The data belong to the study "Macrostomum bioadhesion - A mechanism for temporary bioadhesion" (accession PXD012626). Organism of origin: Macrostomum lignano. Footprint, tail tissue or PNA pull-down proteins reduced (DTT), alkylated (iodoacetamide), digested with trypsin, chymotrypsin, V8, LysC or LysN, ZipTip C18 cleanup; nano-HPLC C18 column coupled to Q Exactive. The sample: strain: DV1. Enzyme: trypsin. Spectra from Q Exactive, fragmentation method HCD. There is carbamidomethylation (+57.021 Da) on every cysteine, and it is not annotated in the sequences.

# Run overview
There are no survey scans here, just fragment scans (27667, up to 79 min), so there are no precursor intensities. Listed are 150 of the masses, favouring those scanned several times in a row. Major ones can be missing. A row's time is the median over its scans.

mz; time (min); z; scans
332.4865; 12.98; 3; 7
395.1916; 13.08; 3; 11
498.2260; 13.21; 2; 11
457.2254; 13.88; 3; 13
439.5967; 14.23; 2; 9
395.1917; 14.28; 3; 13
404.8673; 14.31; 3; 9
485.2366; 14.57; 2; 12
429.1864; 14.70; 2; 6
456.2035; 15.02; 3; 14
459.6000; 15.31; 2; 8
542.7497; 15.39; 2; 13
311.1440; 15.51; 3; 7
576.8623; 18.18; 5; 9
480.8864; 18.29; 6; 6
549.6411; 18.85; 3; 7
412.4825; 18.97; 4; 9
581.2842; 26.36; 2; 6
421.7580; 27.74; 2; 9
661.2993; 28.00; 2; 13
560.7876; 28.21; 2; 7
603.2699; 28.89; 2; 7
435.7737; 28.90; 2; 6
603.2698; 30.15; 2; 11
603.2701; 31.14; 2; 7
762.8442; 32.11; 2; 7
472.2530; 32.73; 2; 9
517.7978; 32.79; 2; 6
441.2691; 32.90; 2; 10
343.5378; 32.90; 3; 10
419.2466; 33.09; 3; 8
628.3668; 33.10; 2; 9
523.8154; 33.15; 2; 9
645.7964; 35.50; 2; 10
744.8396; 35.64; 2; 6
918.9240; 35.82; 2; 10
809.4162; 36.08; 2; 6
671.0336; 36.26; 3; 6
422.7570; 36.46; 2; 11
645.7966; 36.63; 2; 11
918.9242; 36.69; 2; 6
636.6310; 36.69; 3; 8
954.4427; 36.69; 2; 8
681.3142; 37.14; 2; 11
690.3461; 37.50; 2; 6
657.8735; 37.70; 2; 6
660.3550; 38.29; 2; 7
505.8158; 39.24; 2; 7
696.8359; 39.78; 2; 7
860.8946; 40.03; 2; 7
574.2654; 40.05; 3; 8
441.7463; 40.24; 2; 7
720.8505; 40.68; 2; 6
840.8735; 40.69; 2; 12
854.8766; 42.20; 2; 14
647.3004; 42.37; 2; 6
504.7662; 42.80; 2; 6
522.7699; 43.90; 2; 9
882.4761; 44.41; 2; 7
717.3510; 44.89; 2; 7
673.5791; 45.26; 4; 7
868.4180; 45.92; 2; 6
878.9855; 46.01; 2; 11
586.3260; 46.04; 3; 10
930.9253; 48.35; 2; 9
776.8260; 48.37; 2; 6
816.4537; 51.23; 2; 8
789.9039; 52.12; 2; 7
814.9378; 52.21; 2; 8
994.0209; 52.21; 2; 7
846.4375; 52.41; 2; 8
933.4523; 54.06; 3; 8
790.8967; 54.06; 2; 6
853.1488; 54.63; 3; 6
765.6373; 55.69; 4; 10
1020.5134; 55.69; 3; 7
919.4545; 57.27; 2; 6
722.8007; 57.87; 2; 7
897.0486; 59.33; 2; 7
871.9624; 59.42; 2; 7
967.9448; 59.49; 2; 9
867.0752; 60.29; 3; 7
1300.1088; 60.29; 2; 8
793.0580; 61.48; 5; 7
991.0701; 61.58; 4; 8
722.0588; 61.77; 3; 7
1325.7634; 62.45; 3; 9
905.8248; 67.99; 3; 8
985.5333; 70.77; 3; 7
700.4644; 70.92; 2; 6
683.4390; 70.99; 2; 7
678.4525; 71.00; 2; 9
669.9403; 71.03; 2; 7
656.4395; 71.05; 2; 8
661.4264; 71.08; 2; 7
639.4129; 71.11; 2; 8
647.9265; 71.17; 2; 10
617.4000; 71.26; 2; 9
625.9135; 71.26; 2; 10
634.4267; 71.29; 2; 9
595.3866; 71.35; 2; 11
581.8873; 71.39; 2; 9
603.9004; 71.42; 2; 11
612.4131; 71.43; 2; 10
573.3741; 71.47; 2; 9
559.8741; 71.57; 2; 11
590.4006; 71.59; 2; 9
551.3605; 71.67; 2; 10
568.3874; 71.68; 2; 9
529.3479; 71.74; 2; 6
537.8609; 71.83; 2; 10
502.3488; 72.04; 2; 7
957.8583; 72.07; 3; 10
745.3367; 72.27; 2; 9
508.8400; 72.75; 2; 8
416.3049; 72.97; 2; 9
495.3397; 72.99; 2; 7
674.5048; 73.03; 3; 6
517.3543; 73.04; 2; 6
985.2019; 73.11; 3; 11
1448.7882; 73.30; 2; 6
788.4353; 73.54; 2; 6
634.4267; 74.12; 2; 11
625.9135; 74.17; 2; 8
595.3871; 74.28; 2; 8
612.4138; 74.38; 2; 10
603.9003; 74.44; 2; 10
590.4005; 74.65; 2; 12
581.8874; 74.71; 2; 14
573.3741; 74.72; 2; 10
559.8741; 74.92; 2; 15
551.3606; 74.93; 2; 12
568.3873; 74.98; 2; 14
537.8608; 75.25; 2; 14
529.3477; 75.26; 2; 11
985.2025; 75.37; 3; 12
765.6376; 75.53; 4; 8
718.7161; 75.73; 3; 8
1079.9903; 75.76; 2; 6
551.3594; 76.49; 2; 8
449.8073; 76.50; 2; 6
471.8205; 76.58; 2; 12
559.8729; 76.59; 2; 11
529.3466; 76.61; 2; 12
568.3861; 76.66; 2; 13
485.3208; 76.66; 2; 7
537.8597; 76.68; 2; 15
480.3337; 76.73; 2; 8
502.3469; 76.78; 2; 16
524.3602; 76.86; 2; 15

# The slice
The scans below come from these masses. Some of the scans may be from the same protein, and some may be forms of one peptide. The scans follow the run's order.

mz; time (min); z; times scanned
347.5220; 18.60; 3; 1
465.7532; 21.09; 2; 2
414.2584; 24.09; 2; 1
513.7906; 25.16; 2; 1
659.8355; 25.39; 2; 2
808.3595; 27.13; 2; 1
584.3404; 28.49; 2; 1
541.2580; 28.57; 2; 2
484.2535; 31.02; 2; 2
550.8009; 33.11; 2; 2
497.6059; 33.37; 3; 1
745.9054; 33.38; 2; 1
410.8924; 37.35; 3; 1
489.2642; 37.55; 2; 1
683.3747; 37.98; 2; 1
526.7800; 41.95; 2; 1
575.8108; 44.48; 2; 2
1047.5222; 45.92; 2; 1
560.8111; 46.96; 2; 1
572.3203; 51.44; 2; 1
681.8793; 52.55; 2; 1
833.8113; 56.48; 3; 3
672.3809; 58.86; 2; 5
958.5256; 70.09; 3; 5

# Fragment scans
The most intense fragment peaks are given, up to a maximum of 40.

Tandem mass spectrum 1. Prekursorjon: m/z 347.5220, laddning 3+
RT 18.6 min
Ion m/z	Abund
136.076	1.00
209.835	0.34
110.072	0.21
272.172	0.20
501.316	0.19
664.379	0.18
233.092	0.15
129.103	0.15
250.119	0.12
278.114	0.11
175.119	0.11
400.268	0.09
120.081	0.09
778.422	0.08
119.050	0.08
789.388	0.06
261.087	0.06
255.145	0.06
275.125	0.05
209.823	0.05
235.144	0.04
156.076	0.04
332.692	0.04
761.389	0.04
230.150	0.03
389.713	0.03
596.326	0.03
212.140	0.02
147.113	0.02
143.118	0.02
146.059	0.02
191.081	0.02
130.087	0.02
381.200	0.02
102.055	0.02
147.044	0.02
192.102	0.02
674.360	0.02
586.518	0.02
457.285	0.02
Likeliest peptide: VYNYTKPR
Conf.: 99%
Competing matches: none
Interpreted peaks:
| m/z | ion |
|---|---|
| 136.076 | Y immonium |
| 175.119 | y1 |
| 212.140 | internal TK-H2O |
| 230.150 | internal TK |
| 235.144 | a2 |
| 250.119 | internal YN-CO |
| 255.145 | y2-NH3 |
| 272.172 | y2 |
| 278.114 | internal YN |
| 332.692 | y5++ |
| 381.200 | y6-NH3++ |
| 389.713 | y6++ |
| 400.268 | y3 |
| 501.316 | y4 |
| 664.379 | y5 |
| 761.389 | y6-NH3 |
| 778.422 | y6 |

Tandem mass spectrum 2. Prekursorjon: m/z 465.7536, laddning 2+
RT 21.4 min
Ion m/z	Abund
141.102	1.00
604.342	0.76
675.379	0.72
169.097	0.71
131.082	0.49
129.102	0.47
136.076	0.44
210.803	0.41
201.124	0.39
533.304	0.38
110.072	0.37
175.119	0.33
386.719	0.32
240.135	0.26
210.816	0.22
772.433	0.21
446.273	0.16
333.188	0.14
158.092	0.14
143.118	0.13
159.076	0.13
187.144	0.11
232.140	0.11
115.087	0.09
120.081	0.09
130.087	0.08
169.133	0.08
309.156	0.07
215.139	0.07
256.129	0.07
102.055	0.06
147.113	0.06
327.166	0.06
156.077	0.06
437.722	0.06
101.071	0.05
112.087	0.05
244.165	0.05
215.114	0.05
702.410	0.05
Likeliest peptide: SAPAASLTGR
Conf.: 99%
Competing matches: none
Interpreted peaks:
| m/z | ion |
|---|---|
| 112.087 | R-NH3 immonium |
| 131.082 | a2 |
| 141.102 | internal AP-CO |
| 158.092 | y1-NH3 |
| 159.076 | b2 |
| 169.097 | internal AP |
| 175.119 | y1 |
| 187.144 | internal LT-CO |
| 201.124 | internal SL |
| 215.114 | y2-NH3 |
| 215.139 | internal LT |
| 232.140 | y2 |
| 240.135 | internal APA |
| 256.129 | b3 |
| 309.156 | b4-H2O |
| 327.166 | b4 |
| 333.188 | y3 |
| 386.719 | y8++ |
| 446.273 | y4 |
| 533.304 | y5 |
| 604.342 | y6 |
| 675.379 | y7 |
| 772.433 | y8 |

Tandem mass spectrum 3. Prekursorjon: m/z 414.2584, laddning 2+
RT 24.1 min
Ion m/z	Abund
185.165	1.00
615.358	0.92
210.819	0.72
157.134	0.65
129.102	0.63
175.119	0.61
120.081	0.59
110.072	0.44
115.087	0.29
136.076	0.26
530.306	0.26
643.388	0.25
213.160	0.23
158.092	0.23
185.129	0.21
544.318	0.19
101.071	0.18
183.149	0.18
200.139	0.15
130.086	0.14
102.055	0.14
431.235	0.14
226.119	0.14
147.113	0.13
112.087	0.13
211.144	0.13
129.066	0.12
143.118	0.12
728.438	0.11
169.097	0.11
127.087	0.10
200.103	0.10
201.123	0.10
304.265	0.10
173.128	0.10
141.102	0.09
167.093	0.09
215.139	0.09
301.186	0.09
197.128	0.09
Likeliest peptide: VLAGAQLR
Conf.: 60%
Competing matches: VLNVNLR (confidence 15%)
More than one peptide fits the precursor and some of the fragments.
Interpreted peaks (best match):
| m/z | ion |
|---|---|
| 101.071 | Q immonium |
| 112.087 | R-NH3 immonium |
| 158.092 | y1-NH3 |
| 175.119 | y1 |
| 185.165 | a2 |
| 200.103 | internal AGA |
| 213.160 | b2 |
| 544.318 | y5 |
| 615.358 | y6 |
| 728.438 | y7 |

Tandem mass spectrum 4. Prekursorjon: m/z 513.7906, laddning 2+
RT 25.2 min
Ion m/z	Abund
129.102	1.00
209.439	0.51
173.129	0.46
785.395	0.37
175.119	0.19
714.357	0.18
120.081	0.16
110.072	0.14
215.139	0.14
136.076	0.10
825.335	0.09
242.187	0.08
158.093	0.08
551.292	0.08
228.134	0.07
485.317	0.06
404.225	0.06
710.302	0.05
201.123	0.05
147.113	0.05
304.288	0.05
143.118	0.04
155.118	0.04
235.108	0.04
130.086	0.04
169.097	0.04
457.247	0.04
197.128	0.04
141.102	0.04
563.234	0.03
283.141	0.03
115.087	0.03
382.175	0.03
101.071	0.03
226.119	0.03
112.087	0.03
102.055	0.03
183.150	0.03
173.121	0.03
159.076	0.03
Likeliest peptide: LKAYFASAR
Conf.: 95%
Competing matches: none
Interpreted peaks:
| m/z | ion |
|---|---|
| 112.087 | R-NH3 immonium |
| 120.081 | F immonium |
| 136.076 | Y immonium |
| 158.093 | y1-NH3 |
| 175.119 | y1 |
| 242.187 | b2 |
| 382.175 | internal AYF |
| 404.225 | y4 |
| 457.247 | y8++ |
| 551.292 | y5 |
| 714.357 | y6 |
| 785.395 | y7 |

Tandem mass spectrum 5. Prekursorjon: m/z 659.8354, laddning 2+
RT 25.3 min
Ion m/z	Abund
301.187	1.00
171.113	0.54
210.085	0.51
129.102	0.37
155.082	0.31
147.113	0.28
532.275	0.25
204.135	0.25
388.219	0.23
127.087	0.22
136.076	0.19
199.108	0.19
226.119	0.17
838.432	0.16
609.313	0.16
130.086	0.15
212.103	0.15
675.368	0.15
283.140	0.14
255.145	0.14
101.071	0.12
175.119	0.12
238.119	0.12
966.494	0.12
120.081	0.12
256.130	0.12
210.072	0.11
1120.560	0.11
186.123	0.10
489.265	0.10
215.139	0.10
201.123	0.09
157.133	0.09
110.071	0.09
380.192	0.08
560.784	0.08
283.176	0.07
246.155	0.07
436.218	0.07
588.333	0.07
Likeliest peptide: TPGPGAYSVTSPGK
Conf.: 99%
Competing matches: none
Interpreted peaks:
| m/z | ion |
|---|---|
| 127.087 | internal PG-CO |
| 129.102 | y1-H2O |
| 130.086 | y1-NH3 |
| 136.076 | Y immonium |
| 147.113 | y1 |
| 155.082 | internal PG |
| 171.113 | a2 |
| 186.123 | y2-H2O |
| 199.108 | b2 |
| 201.123 | internal VT |
| 204.135 | y2 |
| 212.103 | internal GPG |
| 226.119 | internal PGA |
| 238.119 | b3-H2O |
| 256.130 | b3 |
| 283.140 | internal GPGA |
| 283.176 | y3-H2O |
| 301.187 | y3 |
| 380.192 | internal PGPGA |
| 388.219 | y4 |
| 489.265 | y5 |
| 532.275 | y11++ |
| 560.784 | y12++ |
| 588.333 | y6 |
| 609.313 | y13++ |
| 675.368 | y7 |
| 838.432 | y8 |
| 966.494 | y10 |
| 1120.560 | y12 |

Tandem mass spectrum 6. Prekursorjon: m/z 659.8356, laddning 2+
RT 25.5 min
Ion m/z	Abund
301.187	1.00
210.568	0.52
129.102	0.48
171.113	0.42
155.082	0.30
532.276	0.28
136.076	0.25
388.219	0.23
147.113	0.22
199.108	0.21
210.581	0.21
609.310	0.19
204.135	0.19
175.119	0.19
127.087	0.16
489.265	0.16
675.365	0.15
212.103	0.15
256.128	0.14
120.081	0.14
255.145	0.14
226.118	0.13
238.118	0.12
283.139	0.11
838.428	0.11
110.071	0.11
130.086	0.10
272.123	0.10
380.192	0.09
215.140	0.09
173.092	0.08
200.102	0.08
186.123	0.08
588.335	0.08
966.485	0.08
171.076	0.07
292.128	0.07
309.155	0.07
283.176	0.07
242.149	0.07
The same precursor as scan 5 and at about the same time. Shared peaks include scan 5's y4, y5, y6, y7, y8, y10, y11++ and y13++.
Likeliest peptide: TPGPGAYSVTSPGK
Conf.: 99%
Competing matches: none
Interpreted peaks:
| m/z | ion |
|---|---|
| 127.087 | internal PG-CO |
| 129.102 | y1-H2O |
| 130.086 | y1-NH3 |
| 136.076 | Y immonium |
| 147.113 | y1 |
| 155.082 | internal PG |
| 171.113 | a2 |
| 186.123 | y2-H2O |
| 199.108 | b2 |
| 204.135 | y2 |
| 212.103 | internal GPG |
| 226.118 | internal PGA |
| 238.118 | b3-H2O |
| 256.128 | b3 |
| 283.139 | internal GPGA |
| 283.176 | y3-H2O |
| 292.128 | internal GAY |
| 301.187 | y3 |
| 309.155 | internal PGPG |
| 380.192 | internal PGPGA |
| 388.219 | y4 |
| 489.265 | y5 |
| 532.276 | y11++ |
| 588.335 | y6 |
| 609.310 | y13++ |
| 675.365 | y7 |
| 838.428 | y8 |
| 966.485 | y10 |

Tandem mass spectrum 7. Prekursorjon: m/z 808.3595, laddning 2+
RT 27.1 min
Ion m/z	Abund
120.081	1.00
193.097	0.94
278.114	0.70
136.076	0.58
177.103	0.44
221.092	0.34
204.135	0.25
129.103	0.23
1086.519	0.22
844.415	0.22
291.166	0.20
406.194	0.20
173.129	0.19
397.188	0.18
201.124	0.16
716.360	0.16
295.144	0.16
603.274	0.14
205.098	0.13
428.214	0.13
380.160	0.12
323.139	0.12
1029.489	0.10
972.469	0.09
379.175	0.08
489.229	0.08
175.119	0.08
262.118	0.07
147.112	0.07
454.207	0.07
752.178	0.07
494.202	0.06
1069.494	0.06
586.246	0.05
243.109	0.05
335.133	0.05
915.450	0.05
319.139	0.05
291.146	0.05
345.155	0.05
Likeliest peptide: unassigned

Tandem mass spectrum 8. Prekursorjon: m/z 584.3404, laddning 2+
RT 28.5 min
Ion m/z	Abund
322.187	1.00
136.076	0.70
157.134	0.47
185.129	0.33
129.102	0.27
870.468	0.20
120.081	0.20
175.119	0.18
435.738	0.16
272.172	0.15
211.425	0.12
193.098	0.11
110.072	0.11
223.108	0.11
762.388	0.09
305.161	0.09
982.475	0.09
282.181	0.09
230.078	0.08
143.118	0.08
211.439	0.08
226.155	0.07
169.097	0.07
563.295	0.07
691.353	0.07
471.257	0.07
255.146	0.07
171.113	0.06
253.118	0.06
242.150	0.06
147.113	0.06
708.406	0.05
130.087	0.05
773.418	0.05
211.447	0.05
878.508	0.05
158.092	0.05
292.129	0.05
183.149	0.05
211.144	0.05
Likeliest peptide: LAIPSTHSLTK
Conf.: 90%
Competing matches: none
Interpreted peaks:
| m/z | ion |
|---|---|
| 110.072 | H immonium |
| 129.102 | y1-H2O |
| 130.087 | y1-NH3 |
| 147.113 | y1 |
| 157.134 | a2 |
| 185.129 | b2 |
| 282.181 | internal AIP |
| 435.738 | y8++ |
| 773.418 | y7 |
| 870.468 | y8 |

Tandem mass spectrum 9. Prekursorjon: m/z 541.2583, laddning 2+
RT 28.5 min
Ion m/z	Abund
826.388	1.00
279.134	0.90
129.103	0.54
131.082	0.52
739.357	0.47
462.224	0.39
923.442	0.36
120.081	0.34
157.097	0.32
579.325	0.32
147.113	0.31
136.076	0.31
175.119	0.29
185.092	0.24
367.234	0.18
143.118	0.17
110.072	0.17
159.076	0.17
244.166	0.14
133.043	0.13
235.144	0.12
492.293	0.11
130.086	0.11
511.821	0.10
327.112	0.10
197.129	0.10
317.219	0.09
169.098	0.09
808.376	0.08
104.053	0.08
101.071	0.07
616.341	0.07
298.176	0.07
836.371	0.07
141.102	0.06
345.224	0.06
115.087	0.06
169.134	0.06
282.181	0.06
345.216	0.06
Likeliest peptide: SAPSCSFGIR
Conf.: 99%
Competing matches: none
Interpreted peaks:
| m/z | ion |
|---|---|
| 120.081 | F immonium |
| 131.082 | a2 |
| 133.043 | C(cam) immonium |
| 141.102 | internal AP-CO |
| 157.097 | internal PS-CO |
| 159.076 | b2 |
| 169.098 | internal AP |
| 175.119 | y1 |
| 185.092 | internal PS |
| 345.224 | y3 |
| 462.224 | y8++ |
| 492.293 | y4 |
| 579.325 | y5 |
| 739.357 | y6 |
| 808.376 | y7-H2O |
| 826.388 | y7 |
| 923.442 | y8 |

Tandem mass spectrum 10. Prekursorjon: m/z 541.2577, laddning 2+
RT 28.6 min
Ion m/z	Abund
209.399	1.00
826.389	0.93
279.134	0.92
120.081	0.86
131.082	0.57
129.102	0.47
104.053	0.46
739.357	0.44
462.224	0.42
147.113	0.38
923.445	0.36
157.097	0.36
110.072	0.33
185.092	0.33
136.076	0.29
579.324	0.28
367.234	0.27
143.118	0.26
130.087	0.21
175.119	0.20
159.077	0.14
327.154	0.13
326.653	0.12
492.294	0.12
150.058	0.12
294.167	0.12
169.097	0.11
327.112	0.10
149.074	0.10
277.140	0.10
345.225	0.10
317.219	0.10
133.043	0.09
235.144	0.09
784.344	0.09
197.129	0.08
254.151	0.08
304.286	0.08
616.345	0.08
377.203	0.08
Same precursor as scan 9 and at about the same time. The peaks in common include that scan's y1, y3, y4, y5, y6, y7, y8 and y8++.
Likeliest peptide: SAPSCSFGIR
Conf.: 99%
Competing matches: none
Interpreted peaks:
| m/z | ion |
|---|---|
| 120.081 | F immonium |
| 131.082 | a2 |
| 133.043 | C(cam) immonium |
| 159.077 | b2 |
| 175.119 | y1 |
| 345.225 | y3 |
| 462.224 | y8++ |
| 492.294 | y4 |
| 579.324 | y5 |
| 739.357 | y6 |
| 826.389 | y7 |
| 923.445 | y8 |

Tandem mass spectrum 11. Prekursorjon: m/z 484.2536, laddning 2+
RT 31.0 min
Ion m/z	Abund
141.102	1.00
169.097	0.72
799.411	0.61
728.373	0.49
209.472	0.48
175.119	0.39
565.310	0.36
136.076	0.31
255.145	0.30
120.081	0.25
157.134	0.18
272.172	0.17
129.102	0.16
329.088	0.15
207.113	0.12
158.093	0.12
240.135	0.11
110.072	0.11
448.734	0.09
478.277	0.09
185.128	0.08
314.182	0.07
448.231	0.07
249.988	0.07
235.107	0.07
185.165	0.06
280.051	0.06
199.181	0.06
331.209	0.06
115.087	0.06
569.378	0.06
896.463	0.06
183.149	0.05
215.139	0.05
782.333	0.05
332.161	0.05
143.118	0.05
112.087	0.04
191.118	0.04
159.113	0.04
Likeliest peptide: APAYSFGVR
Conf.: 99%
Competing matches: none
Interpreted peaks:
| m/z | ion |
|---|---|
| 112.087 | R-NH3 immonium |
| 120.081 | F immonium |
| 136.076 | Y immonium |
| 141.102 | a2 |
| 158.093 | y1-NH3 |
| 169.097 | b2 |
| 175.119 | y1 |
| 207.113 | internal AY-CO |
| 235.107 | internal AY |
| 240.135 | b3 |
| 314.182 | y3-NH3 |
| 331.209 | y3 |
| 332.161 | internal PAY |
| 448.734 | y8++ |
| 478.277 | y4 |
| 565.310 | y5 |
| 728.373 | y6 |
| 799.411 | y7 |
| 896.463 | y8 |

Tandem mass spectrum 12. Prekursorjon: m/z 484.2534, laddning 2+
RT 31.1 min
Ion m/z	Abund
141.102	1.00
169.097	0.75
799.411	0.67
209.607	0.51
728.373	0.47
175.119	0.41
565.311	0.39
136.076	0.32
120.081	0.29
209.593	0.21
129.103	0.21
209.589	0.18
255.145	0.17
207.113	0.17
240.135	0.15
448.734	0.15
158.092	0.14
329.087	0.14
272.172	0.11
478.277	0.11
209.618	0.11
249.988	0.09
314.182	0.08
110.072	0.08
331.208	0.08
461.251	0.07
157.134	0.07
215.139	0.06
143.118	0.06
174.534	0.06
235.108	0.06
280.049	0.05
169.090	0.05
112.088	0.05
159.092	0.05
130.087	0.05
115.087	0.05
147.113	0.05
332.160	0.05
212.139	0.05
Same precursor as scan 11 and at about the same time. Shared peaks include that scan's b3, y1, y3, y4, y5, y6, y7 and y8++.
Likeliest peptide: APAYSFGVR
Conf.: 99%
Competing matches: none
Interpreted peaks:
| m/z | ion |
|---|---|
| 112.088 | R-NH3 immonium |
| 120.081 | F immonium |
| 136.076 | Y immonium |
| 141.102 | a2 |
| 158.092 | y1-NH3 |
| 169.097 | b2 |
| 175.119 | y1 |
| 207.113 | internal AY-CO |
| 212.139 | a3 |
| 235.108 | internal AY |
| 240.135 | b3 |
| 314.182 | y3-NH3 |
| 331.208 | y3 |
| 332.160 | internal PAY |
| 448.734 | y8++ |
| 461.251 | y4-NH3 |
| 478.277 | y4 |
| 565.311 | y5 |
| 728.373 | y6 |
| 799.411 | y7 |

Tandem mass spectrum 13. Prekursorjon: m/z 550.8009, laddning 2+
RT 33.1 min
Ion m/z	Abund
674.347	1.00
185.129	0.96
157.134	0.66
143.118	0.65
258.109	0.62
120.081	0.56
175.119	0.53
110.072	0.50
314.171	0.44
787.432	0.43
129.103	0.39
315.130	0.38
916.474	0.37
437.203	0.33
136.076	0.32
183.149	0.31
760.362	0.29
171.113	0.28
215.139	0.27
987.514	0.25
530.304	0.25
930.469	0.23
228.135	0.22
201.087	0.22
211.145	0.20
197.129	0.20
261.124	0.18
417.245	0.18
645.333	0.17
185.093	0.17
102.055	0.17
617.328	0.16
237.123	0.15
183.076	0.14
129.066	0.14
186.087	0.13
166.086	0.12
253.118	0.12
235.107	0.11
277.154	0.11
Likeliest peptide: LAEIGAELER
Conf.: 99%
Competing matches: none
Interpreted peaks:
| m/z | ion |
|---|---|
| 102.055 | E immonium |
| 157.134 | a2 |
| 175.119 | y1 |
| 185.129 | b2 |
| 258.109 | internal GAE |
| 314.171 | b3 |
| 417.245 | y3 |
| 617.328 | y5 |
| 674.347 | y6 |
| 787.432 | y7 |
| 916.474 | y8 |
| 987.514 | y9 |

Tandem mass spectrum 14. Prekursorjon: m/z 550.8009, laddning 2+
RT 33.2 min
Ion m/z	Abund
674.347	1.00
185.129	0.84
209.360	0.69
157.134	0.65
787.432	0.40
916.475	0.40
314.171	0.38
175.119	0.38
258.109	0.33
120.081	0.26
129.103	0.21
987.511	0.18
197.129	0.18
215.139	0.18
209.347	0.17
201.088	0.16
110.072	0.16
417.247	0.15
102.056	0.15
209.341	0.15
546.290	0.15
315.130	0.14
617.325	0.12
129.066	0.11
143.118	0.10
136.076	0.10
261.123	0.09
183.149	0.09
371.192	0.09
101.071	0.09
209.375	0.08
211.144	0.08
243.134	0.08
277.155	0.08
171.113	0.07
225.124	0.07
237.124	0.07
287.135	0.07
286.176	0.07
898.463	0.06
The same precursor as scan 13 and at about the same time. The peaks in common include scan 13's b3, y1, y3, y5, y6, y7, y8 and y9.
Likeliest peptide: LAEIGAELER
Conf.: 99%
Competing matches: none
Interpreted peaks:
| m/z | ion |
|---|---|
| 101.071 | internal GA-CO |
| 102.056 | E immonium |
| 129.066 | internal GA |
| 143.118 | internal IG-CO |
| 157.134 | a2 |
| 171.113 | internal IG |
| 175.119 | y1 |
| 185.129 | b2 |
| 201.088 | internal AE |
| 215.139 | internal EI-CO |
| 225.124 | internal EI-H2O |
| 243.134 | internal EI |
| 258.109 | internal GAE |
| 286.176 | a3 |
| 287.135 | y2-NH3 |
| 314.171 | b3 |
| 371.192 | internal AEIG |
| 417.247 | y3 |
| 546.290 | y4 |
| 617.325 | y5 |
| 674.347 | y6 |
| 787.432 | y7 |
| 898.463 | y8-H2O |
| 916.475 | y8 |
| 987.511 | y9 |

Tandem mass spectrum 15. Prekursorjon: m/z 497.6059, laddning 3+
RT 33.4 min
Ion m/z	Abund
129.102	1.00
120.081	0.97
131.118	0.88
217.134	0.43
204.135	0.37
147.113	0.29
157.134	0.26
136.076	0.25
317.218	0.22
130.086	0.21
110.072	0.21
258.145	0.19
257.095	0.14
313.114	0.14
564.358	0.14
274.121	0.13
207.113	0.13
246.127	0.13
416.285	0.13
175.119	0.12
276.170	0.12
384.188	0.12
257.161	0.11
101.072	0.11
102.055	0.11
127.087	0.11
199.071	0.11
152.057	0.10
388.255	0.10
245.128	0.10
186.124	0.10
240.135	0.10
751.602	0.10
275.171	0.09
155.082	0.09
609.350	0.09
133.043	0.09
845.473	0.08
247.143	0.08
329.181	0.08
Likeliest peptide: LCPFKESLQIQK
Conf.: 90%
Competing matches: none
Interpreted peaks:
| m/z | ion |
|---|---|
| 101.072 | Q immonium |
| 102.055 | E immonium |
| 120.081 | F immonium |
| 129.102 | y1-H2O |
| 130.086 | y1-NH3 |
| 133.043 | C(cam) immonium |
| 147.113 | y1 |
| 246.127 | a2 |
| 257.161 | y2-H2O |
| 258.145 | y2-NH3 |
| 274.121 | b2 |
| 275.171 | y2 |
| 329.181 | internal SLQ |
| 388.255 | y3 |
| 609.350 | y10++ |
| 845.473 | y7 |

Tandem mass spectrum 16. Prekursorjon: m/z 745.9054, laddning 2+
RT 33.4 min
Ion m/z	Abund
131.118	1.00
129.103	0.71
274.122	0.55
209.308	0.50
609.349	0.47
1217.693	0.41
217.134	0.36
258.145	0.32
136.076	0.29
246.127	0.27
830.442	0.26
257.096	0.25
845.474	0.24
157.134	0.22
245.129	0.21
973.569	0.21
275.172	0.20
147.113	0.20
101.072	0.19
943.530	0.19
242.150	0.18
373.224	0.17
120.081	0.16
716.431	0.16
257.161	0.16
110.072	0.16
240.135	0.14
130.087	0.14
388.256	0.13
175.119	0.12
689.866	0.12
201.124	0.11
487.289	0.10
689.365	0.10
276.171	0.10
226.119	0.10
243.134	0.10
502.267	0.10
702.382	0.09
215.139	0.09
The same neutral mass as scan 15, at another charge and at about the same time. Recurring here: that scan's b2, y1, y2, y3, y7 and y10++.
Likeliest peptide: LCPFKESLQIQK
Conf.: 99%
Competing matches: none
Interpreted peaks:
| m/z | ion |
|---|---|
| 101.072 | Q immonium |
| 120.081 | F immonium |
| 129.103 | y1-H2O |
| 130.087 | y1-NH3 |
| 147.113 | y1 |
| 246.127 | a2 |
| 257.161 | y2-H2O |
| 258.145 | y2-NH3 |
| 274.122 | b2 |
| 275.172 | y2 |
| 373.224 | internal PFK |
| 388.256 | y3 |
| 487.289 | y8++ |
| 502.267 | internal PFKE |
| 609.349 | y10++ |
| 689.365 | y11++ |
| 689.866 | y11++ iso1 |
| 702.382 | internal PFKESL |
| 716.431 | y6 |
| 845.474 | y7 |
| 973.569 | y8 |
| 1217.693 | y10 |

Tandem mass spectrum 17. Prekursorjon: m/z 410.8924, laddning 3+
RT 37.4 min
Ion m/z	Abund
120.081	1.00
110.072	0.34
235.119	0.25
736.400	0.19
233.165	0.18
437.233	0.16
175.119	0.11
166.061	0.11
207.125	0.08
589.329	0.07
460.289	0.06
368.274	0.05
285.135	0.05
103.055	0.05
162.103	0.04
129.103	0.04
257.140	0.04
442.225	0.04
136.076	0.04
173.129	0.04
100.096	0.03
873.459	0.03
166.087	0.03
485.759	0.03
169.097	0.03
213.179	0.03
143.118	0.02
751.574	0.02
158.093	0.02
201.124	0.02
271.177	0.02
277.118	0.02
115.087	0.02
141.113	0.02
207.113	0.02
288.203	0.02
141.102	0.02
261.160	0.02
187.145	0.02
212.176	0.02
Likeliest peptide: FLPHFEATLR
Conf.: 99%
Competing matches: none
Interpreted peaks:
| m/z | ion |
|---|---|
| 110.072 | H immonium |
| 120.081 | F immonium |
| 158.093 | y1-NH3 |
| 175.119 | y1 |
| 207.125 | internal PH-CO |
| 233.165 | a2 |
| 235.119 | internal PH |
| 257.140 | internal HF-CO |
| 261.160 | b2 |
| 271.177 | y2-NH3 |
| 277.118 | internal FE |
| 285.135 | internal HF |
| 288.203 | y2 |
| 437.233 | y7++ |
| 460.289 | y4 |
| 485.759 | y8++ |
| 589.329 | y5 |
| 736.400 | y6 |
| 873.459 | y7 |

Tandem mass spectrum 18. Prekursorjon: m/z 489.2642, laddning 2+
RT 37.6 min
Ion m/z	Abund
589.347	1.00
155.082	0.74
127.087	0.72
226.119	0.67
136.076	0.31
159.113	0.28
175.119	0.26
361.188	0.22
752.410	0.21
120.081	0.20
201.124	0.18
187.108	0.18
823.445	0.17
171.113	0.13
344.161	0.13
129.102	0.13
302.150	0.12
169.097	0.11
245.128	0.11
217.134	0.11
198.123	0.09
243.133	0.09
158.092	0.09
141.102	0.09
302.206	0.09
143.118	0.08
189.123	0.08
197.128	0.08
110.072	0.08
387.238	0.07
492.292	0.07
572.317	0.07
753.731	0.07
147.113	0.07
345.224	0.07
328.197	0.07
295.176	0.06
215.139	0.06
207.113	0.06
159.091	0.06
Likeliest peptide: GPAYPFGIR
Conf.: 90%
Competing matches: GPAYPFGLR (confidence 10%)
These differ only by I and L, which have the same mass.
Interpreted peaks (best match):
| m/z | ion |
|---|---|
| 120.081 | F immonium |
| 127.087 | a2 |
| 136.076 | Y immonium |
| 141.102 | internal PA-CO |
| 143.118 | internal GI-CO |
| 155.082 | b2 |
| 158.092 | y1-NH3 |
| 169.097 | internal PA |
| 171.113 | internal GI |
| 175.119 | y1 |
| 198.123 | a3 |
| 217.134 | internal PF-CO |
| 226.119 | b3 |
| 245.128 | internal PF |
| 295.176 | y5++ |
| 302.150 | internal PFG |
| 328.197 | y3-NH3 |
| 345.224 | y3 |
| 492.292 | y4 |
| 572.317 | y5-NH3 |
| 589.347 | y5 |
| 752.410 | y6 |
| 823.445 | y7 |

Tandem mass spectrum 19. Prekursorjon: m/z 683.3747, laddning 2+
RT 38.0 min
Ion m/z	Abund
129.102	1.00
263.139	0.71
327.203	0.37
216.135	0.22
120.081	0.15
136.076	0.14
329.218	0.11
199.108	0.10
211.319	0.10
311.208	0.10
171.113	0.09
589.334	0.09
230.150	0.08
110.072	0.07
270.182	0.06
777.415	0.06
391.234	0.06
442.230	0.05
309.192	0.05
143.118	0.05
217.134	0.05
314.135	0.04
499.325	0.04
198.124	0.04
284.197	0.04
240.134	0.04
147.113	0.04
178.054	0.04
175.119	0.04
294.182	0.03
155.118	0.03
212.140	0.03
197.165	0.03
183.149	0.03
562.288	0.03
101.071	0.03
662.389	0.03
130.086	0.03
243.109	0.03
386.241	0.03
Likeliest peptide: SKLGLYDPTKPF
Conf.: 99%
Competing matches: none
Interpreted peaks:
| m/z | ion |
|---|---|
| 120.081 | F immonium |
| 136.076 | Y immonium |
| 143.118 | internal LG-CO |
| 171.113 | internal LG |
| 198.124 | b2-H2O |
| 199.108 | b2-NH3 |
| 212.140 | internal TK-H2O |
| 216.135 | b2 |
| 230.150 | internal TK |
| 263.139 | y2 |
| 284.197 | internal LGL |
| 309.192 | internal PTK-H2O |
| 311.208 | b3-H2O |
| 314.135 | internal DPT |
| 327.203 | internal PTK |
| 329.218 | b3 |
| 386.241 | b4 |
| 391.234 | y3 |
| 442.230 | internal DPTK |
| 499.325 | b5 |
| 589.334 | y5 |
| 662.389 | b6 |
| 777.415 | b7 |

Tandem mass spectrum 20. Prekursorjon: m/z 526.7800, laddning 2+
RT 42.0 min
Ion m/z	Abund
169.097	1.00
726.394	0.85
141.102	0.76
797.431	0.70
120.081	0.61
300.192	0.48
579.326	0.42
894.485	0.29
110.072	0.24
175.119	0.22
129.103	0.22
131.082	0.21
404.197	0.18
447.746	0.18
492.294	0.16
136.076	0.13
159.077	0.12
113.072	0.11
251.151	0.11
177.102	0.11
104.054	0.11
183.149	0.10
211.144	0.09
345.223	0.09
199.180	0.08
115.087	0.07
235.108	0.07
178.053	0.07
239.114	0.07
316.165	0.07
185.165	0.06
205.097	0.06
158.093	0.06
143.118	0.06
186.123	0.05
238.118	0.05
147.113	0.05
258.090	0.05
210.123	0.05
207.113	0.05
Likeliest peptide: GTPAFSFGIR
Conf.: 99%
Competing matches: none
Interpreted peaks:
| m/z | ion |
|---|---|
| 120.081 | F immonium |
| 131.082 | a2 |
| 141.102 | internal PA-CO |
| 158.093 | y1-NH3 |
| 159.077 | b2 |
| 169.097 | internal PA |
| 175.119 | y1 |
| 177.102 | internal FG-CO |
| 205.097 | internal FG |
| 207.113 | internal FS-CO |
| 235.108 | internal FS |
| 238.118 | b3-H2O |
| 316.165 | internal PAF |
| 345.223 | y3 |
| 447.746 | y8++ |
| 492.294 | y4 |
| 579.326 | y5 |
| 726.394 | y6 |
| 797.431 | y7 |
| 894.485 | y8 |

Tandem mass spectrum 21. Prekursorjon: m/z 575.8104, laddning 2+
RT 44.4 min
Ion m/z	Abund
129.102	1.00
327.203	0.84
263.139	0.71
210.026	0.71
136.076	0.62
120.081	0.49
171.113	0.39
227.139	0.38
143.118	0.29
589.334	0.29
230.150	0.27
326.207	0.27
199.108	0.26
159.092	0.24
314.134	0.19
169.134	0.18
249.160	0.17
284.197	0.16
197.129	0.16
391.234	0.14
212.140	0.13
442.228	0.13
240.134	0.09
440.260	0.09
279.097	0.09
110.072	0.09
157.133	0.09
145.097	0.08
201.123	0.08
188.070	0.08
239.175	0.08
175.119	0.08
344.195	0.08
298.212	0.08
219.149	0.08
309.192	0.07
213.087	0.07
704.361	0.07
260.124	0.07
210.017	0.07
Against scan 19, this peptide measures about 215.13 Da lighter. Shared peaks include that scan's y2, y3 and y5. Moved by the same mass: that scan's b4 to 171.113 (b2 here), b5 to 284.197 (b3 here).
Likeliest peptide: LGLYDPTKPF
Conf.: 99%
Competing matches: none
Interpreted peaks:
| m/z | ion |
|---|---|
| 120.081 | F immonium |
| 136.076 | Y immonium |
| 143.118 | a2 |
| 171.113 | b2 |
| 263.139 | y2 |
| 284.197 | b3 |
| 309.192 | internal PTK-H2O |
| 314.134 | internal DPT |
| 327.203 | internal PTK |
| 391.234 | y3 |
| 442.228 | internal DPTK |
| 589.334 | y5 |
| 704.361 | y6 |

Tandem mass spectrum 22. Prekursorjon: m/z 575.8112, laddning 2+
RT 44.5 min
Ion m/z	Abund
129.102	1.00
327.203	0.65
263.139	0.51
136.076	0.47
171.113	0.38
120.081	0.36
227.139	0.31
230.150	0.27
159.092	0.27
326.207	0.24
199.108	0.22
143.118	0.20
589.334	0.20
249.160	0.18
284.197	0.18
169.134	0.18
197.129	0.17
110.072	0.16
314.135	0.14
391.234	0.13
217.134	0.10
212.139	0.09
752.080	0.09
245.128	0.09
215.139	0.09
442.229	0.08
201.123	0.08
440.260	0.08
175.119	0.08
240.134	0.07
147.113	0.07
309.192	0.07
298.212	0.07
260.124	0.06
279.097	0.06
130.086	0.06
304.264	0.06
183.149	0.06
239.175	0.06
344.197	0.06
Same precursor as scan 21 and at about the same time. The peaks in common include scan 21's b2, b3, y2, y3 and y5.
Likeliest peptide: LGLYDPTKPF
Conf.: 99%
Competing matches: none
Interpreted peaks:
| m/z | ion |
|---|---|
| 120.081 | F immonium |
| 136.076 | Y immonium |
| 143.118 | a2 |
| 171.113 | b2 |
| 245.128 | y2-H2O |
| 263.139 | y2 |
| 284.197 | b3 |
| 309.192 | internal PTK-H2O |
| 314.135 | internal DPT |
| 327.203 | internal PTK |
| 391.234 | y3 |
| 442.229 | internal DPTK |
| 589.334 | y5 |

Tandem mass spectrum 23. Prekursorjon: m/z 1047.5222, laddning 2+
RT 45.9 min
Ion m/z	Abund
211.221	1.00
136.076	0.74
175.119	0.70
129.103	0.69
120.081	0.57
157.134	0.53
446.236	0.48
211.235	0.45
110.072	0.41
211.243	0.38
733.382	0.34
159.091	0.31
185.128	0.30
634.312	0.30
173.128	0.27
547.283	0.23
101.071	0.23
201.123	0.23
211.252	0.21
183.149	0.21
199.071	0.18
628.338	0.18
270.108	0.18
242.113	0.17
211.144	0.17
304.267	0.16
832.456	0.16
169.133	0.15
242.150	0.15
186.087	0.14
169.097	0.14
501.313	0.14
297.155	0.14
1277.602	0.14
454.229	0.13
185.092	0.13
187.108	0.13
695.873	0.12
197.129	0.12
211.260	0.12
Likeliest peptide: AIESASPGSSLFDVVSTPSSR
Conf.: 90%
Competing matches: none
Interpreted peaks:
| m/z | ion |
|---|---|
| 120.081 | F immonium |
| 157.134 | a2 |
| 175.119 | y1 |
| 185.128 | b2 |
| 242.113 | internal SPG |
| 446.236 | y4 |
| 454.229 | b5-H2O |
| 547.283 | y5 |
| 634.312 | y6 |
| 733.382 | y7 |
| 832.456 | y8 |

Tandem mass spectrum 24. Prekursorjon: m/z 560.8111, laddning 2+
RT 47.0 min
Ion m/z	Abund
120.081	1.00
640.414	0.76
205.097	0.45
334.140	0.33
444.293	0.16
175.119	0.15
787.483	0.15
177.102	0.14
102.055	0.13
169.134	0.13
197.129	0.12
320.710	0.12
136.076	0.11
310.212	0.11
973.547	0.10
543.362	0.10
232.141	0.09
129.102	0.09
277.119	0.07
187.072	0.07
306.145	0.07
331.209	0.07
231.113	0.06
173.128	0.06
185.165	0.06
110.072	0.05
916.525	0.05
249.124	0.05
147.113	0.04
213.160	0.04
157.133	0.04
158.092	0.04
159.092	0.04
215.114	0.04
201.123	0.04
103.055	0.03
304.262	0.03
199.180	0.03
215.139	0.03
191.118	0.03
Likeliest peptide: FGEFPVLVGR
Conf.: 99%
Competing matches: none
Interpreted peaks:
| m/z | ion |
|---|---|
| 102.055 | E immonium |
| 120.081 | F immonium |
| 158.092 | y1-NH3 |
| 169.134 | internal PV-CO |
| 175.119 | y1 |
| 177.102 | a2 |
| 185.165 | internal VL-CO |
| 187.072 | internal GE |
| 197.129 | internal PV |
| 205.097 | b2 |
| 213.160 | internal VL |
| 215.114 | y2-NH3 |
| 232.141 | y2 |
| 249.124 | internal EF-CO |
| 277.119 | internal EF |
| 306.145 | a3 |
| 310.212 | internal PVL |
| 320.710 | y6++ |
| 331.209 | y3 |
| 334.140 | b3 |
| 444.293 | y4 |
| 543.362 | y5 |
| 640.414 | y6 |
| 787.483 | y7 |
| 916.525 | y8 |
| 973.547 | y9 |

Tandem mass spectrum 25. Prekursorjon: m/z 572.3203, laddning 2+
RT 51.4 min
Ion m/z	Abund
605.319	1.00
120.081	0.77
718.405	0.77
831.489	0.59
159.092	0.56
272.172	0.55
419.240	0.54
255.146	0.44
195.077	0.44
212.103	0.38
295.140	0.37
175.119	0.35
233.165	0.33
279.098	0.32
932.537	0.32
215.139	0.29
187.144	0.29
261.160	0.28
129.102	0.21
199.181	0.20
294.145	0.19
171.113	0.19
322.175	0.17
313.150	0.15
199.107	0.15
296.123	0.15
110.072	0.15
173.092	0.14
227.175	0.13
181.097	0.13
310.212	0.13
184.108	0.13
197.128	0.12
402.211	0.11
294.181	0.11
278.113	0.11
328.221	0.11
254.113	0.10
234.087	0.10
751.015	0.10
Likeliest peptide: NPTLLWFPR
Conf.: 99%
Competing matches: none
Interpreted peaks:
| m/z | ion |
|---|---|
| 120.081 | F immonium |
| 159.092 | W immonium |
| 171.113 | internal PT-CO |
| 175.119 | y1 |
| 181.097 | internal PT-H2O |
| 184.108 | a2 |
| 187.144 | internal TL-CO |
| 195.077 | b2-NH3 |
| 197.128 | internal TL-H2O |
| 199.107 | internal PT |
| 199.181 | internal LL-CO |
| 212.103 | b2 |
| 215.139 | internal TL |
| 227.175 | internal LL |
| 255.146 | y2-NH3 |
| 272.172 | y2 |
| 295.140 | b3-H2O |
| 296.123 | b3-NH3 |
| 310.212 | internal TLL-H2O |
| 313.150 | b3 |
| 328.221 | internal TLL |
| 402.211 | y3-NH3 |
| 419.240 | y3 |
| 605.319 | y4 |
| 718.405 | y5 |
| 831.489 | y6 |
| 932.537 | y7 |

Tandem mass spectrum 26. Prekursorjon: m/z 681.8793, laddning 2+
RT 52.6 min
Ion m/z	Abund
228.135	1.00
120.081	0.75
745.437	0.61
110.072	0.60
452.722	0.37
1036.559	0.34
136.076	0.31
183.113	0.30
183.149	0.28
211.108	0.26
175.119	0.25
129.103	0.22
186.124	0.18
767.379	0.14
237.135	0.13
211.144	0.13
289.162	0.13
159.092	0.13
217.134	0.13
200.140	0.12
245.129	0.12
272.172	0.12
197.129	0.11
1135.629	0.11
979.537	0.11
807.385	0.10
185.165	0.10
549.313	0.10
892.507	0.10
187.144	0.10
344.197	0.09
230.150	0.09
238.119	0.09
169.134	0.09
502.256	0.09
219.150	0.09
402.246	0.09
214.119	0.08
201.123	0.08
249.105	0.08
Likeliest peptide: LNVGSFPVFLGGR
Conf.: 99%
Competing matches: none
Interpreted peaks:
| m/z | ion |
|---|---|
| 120.081 | F immonium |
| 169.134 | internal PV-CO |
| 175.119 | y1 |
| 186.124 | internal NV-CO |
| 197.129 | internal PV |
| 200.140 | a2 |
| 211.108 | b2-NH3 |
| 214.119 | internal NV |
| 217.134 | internal FP-CO |
| 228.135 | b2 |
| 245.129 | internal FP |
| 289.162 | y3 |
| 344.197 | internal FPV |
| 402.246 | y4 |
| 549.313 | y5 |
| 745.437 | y7 |
| 892.507 | y8 |
| 979.537 | y9 |
| 1036.559 | y10 |
| 1135.629 | y11 |

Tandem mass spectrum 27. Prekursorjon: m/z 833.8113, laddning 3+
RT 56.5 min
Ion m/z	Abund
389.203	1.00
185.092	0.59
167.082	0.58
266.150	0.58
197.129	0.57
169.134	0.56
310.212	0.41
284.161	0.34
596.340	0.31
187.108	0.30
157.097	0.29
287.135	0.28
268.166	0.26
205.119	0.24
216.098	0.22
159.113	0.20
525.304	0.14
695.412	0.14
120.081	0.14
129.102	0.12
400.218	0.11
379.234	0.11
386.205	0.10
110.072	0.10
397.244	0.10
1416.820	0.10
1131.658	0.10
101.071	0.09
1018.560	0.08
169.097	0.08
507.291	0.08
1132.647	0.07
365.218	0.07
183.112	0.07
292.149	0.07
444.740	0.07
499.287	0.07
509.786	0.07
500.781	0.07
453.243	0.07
Likeliest peptide: no reliable match

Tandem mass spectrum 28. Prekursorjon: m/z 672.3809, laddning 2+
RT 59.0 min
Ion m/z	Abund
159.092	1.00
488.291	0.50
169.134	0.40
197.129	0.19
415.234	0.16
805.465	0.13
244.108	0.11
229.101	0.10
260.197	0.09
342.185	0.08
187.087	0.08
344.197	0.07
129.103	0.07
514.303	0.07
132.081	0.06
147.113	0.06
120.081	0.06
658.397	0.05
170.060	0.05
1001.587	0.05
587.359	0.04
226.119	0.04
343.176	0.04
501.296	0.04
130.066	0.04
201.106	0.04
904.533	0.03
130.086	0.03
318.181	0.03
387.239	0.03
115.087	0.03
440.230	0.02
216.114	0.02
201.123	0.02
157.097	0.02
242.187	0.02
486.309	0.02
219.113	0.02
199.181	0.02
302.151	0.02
Likeliest peptide: VGWPVFAVPMIK
Conf.: 99%
Competing matches: none
Interpreted peaks:
| m/z | ion |
|---|---|
| 120.081 | F immonium |
| 129.103 | a2 |
| 130.086 | y1-NH3 |
| 147.113 | y1 |
| 157.097 | b2 |
| 159.092 | W immonium |
| 169.134 | internal PV-CO |
| 197.129 | internal PV |
| 201.106 | internal PM-CO |
| 216.114 | internal GW-CO |
| 219.113 | internal FA |
| 229.101 | internal PM |
| 242.187 | y2-H2O |
| 244.108 | internal GW |
| 260.197 | y2 |
| 318.181 | internal VFA |
| 342.185 | internal PMI |
| 343.176 | b3 |
| 344.197 | internal PVF |
| 415.234 | internal PVFA |
| 440.230 | b4 |
| 488.291 | y4 |
| 501.296 | y9++ |
| 514.303 | internal PVFAV |
| 587.359 | y5 |
| 658.397 | y6 |
| 805.465 | y7 |
| 904.533 | y8 |
| 1001.587 | y9 |

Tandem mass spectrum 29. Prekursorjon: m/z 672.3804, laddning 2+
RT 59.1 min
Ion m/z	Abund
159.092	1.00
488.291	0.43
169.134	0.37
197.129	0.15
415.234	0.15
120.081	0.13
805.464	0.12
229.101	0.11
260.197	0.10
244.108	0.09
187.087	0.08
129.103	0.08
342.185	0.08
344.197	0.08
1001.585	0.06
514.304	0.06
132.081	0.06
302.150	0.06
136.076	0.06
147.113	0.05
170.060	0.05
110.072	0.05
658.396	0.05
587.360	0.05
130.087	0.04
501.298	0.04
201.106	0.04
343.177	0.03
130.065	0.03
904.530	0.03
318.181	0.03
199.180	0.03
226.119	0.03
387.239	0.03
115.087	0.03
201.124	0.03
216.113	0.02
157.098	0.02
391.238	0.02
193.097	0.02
Same precursor as scan 28 and at about the same time. Shared peaks include scan 28's y2, y4, y5, y6, y7, y8, y9 and y9++.
Likeliest peptide: VGWPVFAVPMIK
Conf.: 99%
Competing matches: none
Interpreted peaks:
| m/z | ion |
|---|---|
| 120.081 | F immonium |
| 129.103 | a2 |
| 130.087 | y1-NH3 |
| 147.113 | y1 |
| 157.098 | b2 |
| 159.092 | W immonium |
| 169.134 | internal PV-CO |
| 197.129 | internal PV |
| 201.106 | internal PM-CO |
| 216.113 | internal GW-CO |
| 229.101 | internal PM |
| 244.108 | internal GW |
| 260.197 | y2 |
| 318.181 | internal VFA |
| 342.185 | internal PMI |
| 343.177 | b3 |
| 344.197 | internal PVF |
| 391.238 | y3 |
| 415.234 | internal PVFA |
| 488.291 | y4 |
| 501.298 | y9++ |
| 514.304 | internal PVFAV |
| 587.360 | y5 |
| 658.396 | y6 |
| 805.464 | y7 |
| 904.530 | y8 |
| 1001.585 | y9 |

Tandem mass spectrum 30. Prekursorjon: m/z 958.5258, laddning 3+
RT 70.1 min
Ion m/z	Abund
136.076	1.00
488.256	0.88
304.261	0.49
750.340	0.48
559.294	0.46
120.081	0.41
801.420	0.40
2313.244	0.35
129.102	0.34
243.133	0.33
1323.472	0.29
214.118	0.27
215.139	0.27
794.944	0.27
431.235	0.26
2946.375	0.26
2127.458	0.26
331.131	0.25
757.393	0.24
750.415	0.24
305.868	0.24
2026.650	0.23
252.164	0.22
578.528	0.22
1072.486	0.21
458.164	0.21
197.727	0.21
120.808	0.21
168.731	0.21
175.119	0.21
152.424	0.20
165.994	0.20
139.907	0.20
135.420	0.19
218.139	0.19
Likeliest peptide: no confident match

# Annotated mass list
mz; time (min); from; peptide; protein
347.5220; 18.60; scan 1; VYNYTKPR; Uncharacterized protein (A0A267GHA7)
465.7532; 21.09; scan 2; SAPAASLTGR; Uncharacterized protein (A0A267GHA7)
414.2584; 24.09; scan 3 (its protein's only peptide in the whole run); VLAGAQLR (uncertain); DUF3452 domain-containing protein (A0A1I8J631), if the peptide is right (rests on one peptide)
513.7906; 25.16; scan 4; LKAYFASAR; Uncharacterized protein (A0A267EMJ6)
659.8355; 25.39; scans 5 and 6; TPGPGAYSVTSPGK; Uncharacterized protein (A0A267GHA7)
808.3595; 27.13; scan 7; no label; -
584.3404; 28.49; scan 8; LAIPSTHSLTK; Protocadherin Fat 4 (A0A267FTS4)
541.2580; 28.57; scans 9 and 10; SAPSCSFGIR; Uncharacterized protein (A0A267GHA7)
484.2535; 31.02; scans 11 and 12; APAYSFGVR; Uncharacterized protein (A0A267GHA7)
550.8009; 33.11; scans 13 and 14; LAEIGAELER; Glucosidase 2 subunit beta (A0A1I8HTW5)
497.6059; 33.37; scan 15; LCPFKESLQIQK; Glucosidase 2 subunit beta (A0A1I8HTW5)
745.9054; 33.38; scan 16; LCPFKESLQIQK; Glucosidase 2 subunit beta (A0A1I8HTW5)
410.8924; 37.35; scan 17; FLPHFEATLR; Uncharacterized protein (A0A267EMJ6)
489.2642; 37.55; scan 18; GPAYPFGIR; a variant or close relative of Uncharacterized protein (A0A267GHA7)
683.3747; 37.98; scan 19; SKLGLYDPTKPF; Glucosidase 2 subunit beta (A0A1I8HTW5)
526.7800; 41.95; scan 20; GTPAFSFGIR; a variant or close relative of Uncharacterized protein (A0A267GHA7)
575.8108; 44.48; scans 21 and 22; LGLYDPTKPF; Glucosidase 2 subunit beta (A0A1I8HTW5)
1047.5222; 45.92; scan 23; AIESASPGSSLFDVVSTPSSR; Protocadherin Fat 4 (A0A267FTS4)
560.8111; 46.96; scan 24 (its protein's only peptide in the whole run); FGEFPVLVGR; Pyr_redox_2 domain-containing protein (A0A1I8JPW4) (rests on one peptide)
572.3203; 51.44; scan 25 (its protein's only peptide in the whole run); NPTLLWFPR; Thioredoxin domain-containing protein (A0A267EVI3) (rests on one peptide)
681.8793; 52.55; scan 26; LNVGSFPVFLGGR; Protocadherin Fat 4 (A0A267FTS4)
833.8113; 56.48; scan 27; no label; -
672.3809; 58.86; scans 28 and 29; VGWPVFAVPMIK; Uncharacterized protein (A0A267EMJ6)
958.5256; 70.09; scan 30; no label; -

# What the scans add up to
- Scans 1, 2, 5, 6, 9, 10, 11, 12, 18 and 20: 7 peptides of Uncharacterized protein (BOX15_Mlig006571g1, A0A267GHA7) or of its close relatives.
- Scans 4, 17, 28 and 29: 3 peptides of Uncharacterized protein (BOX15_Mlig019163g3, A0A267EMJ6). These scans cover residues 52-63, 145-154 and 219-227 of its 237 residues.
- Scans 8, 23 and 26: 3 peptides of Protocadherin Fat 4 (BOX15_Mlig026607g4, A0A267FTS4). These scans cover residues 222-242, 2021-2031 and 2365-2377 of its 2963 residues.
- Scans 13, 14, 15, 16, 19, 21 and 22: 4 peptides of Glucosidase 2 subunit beta (A0A1I8HTW5). These scans cover residues 40-51, 173-182 and 414-425 of its 516 residues.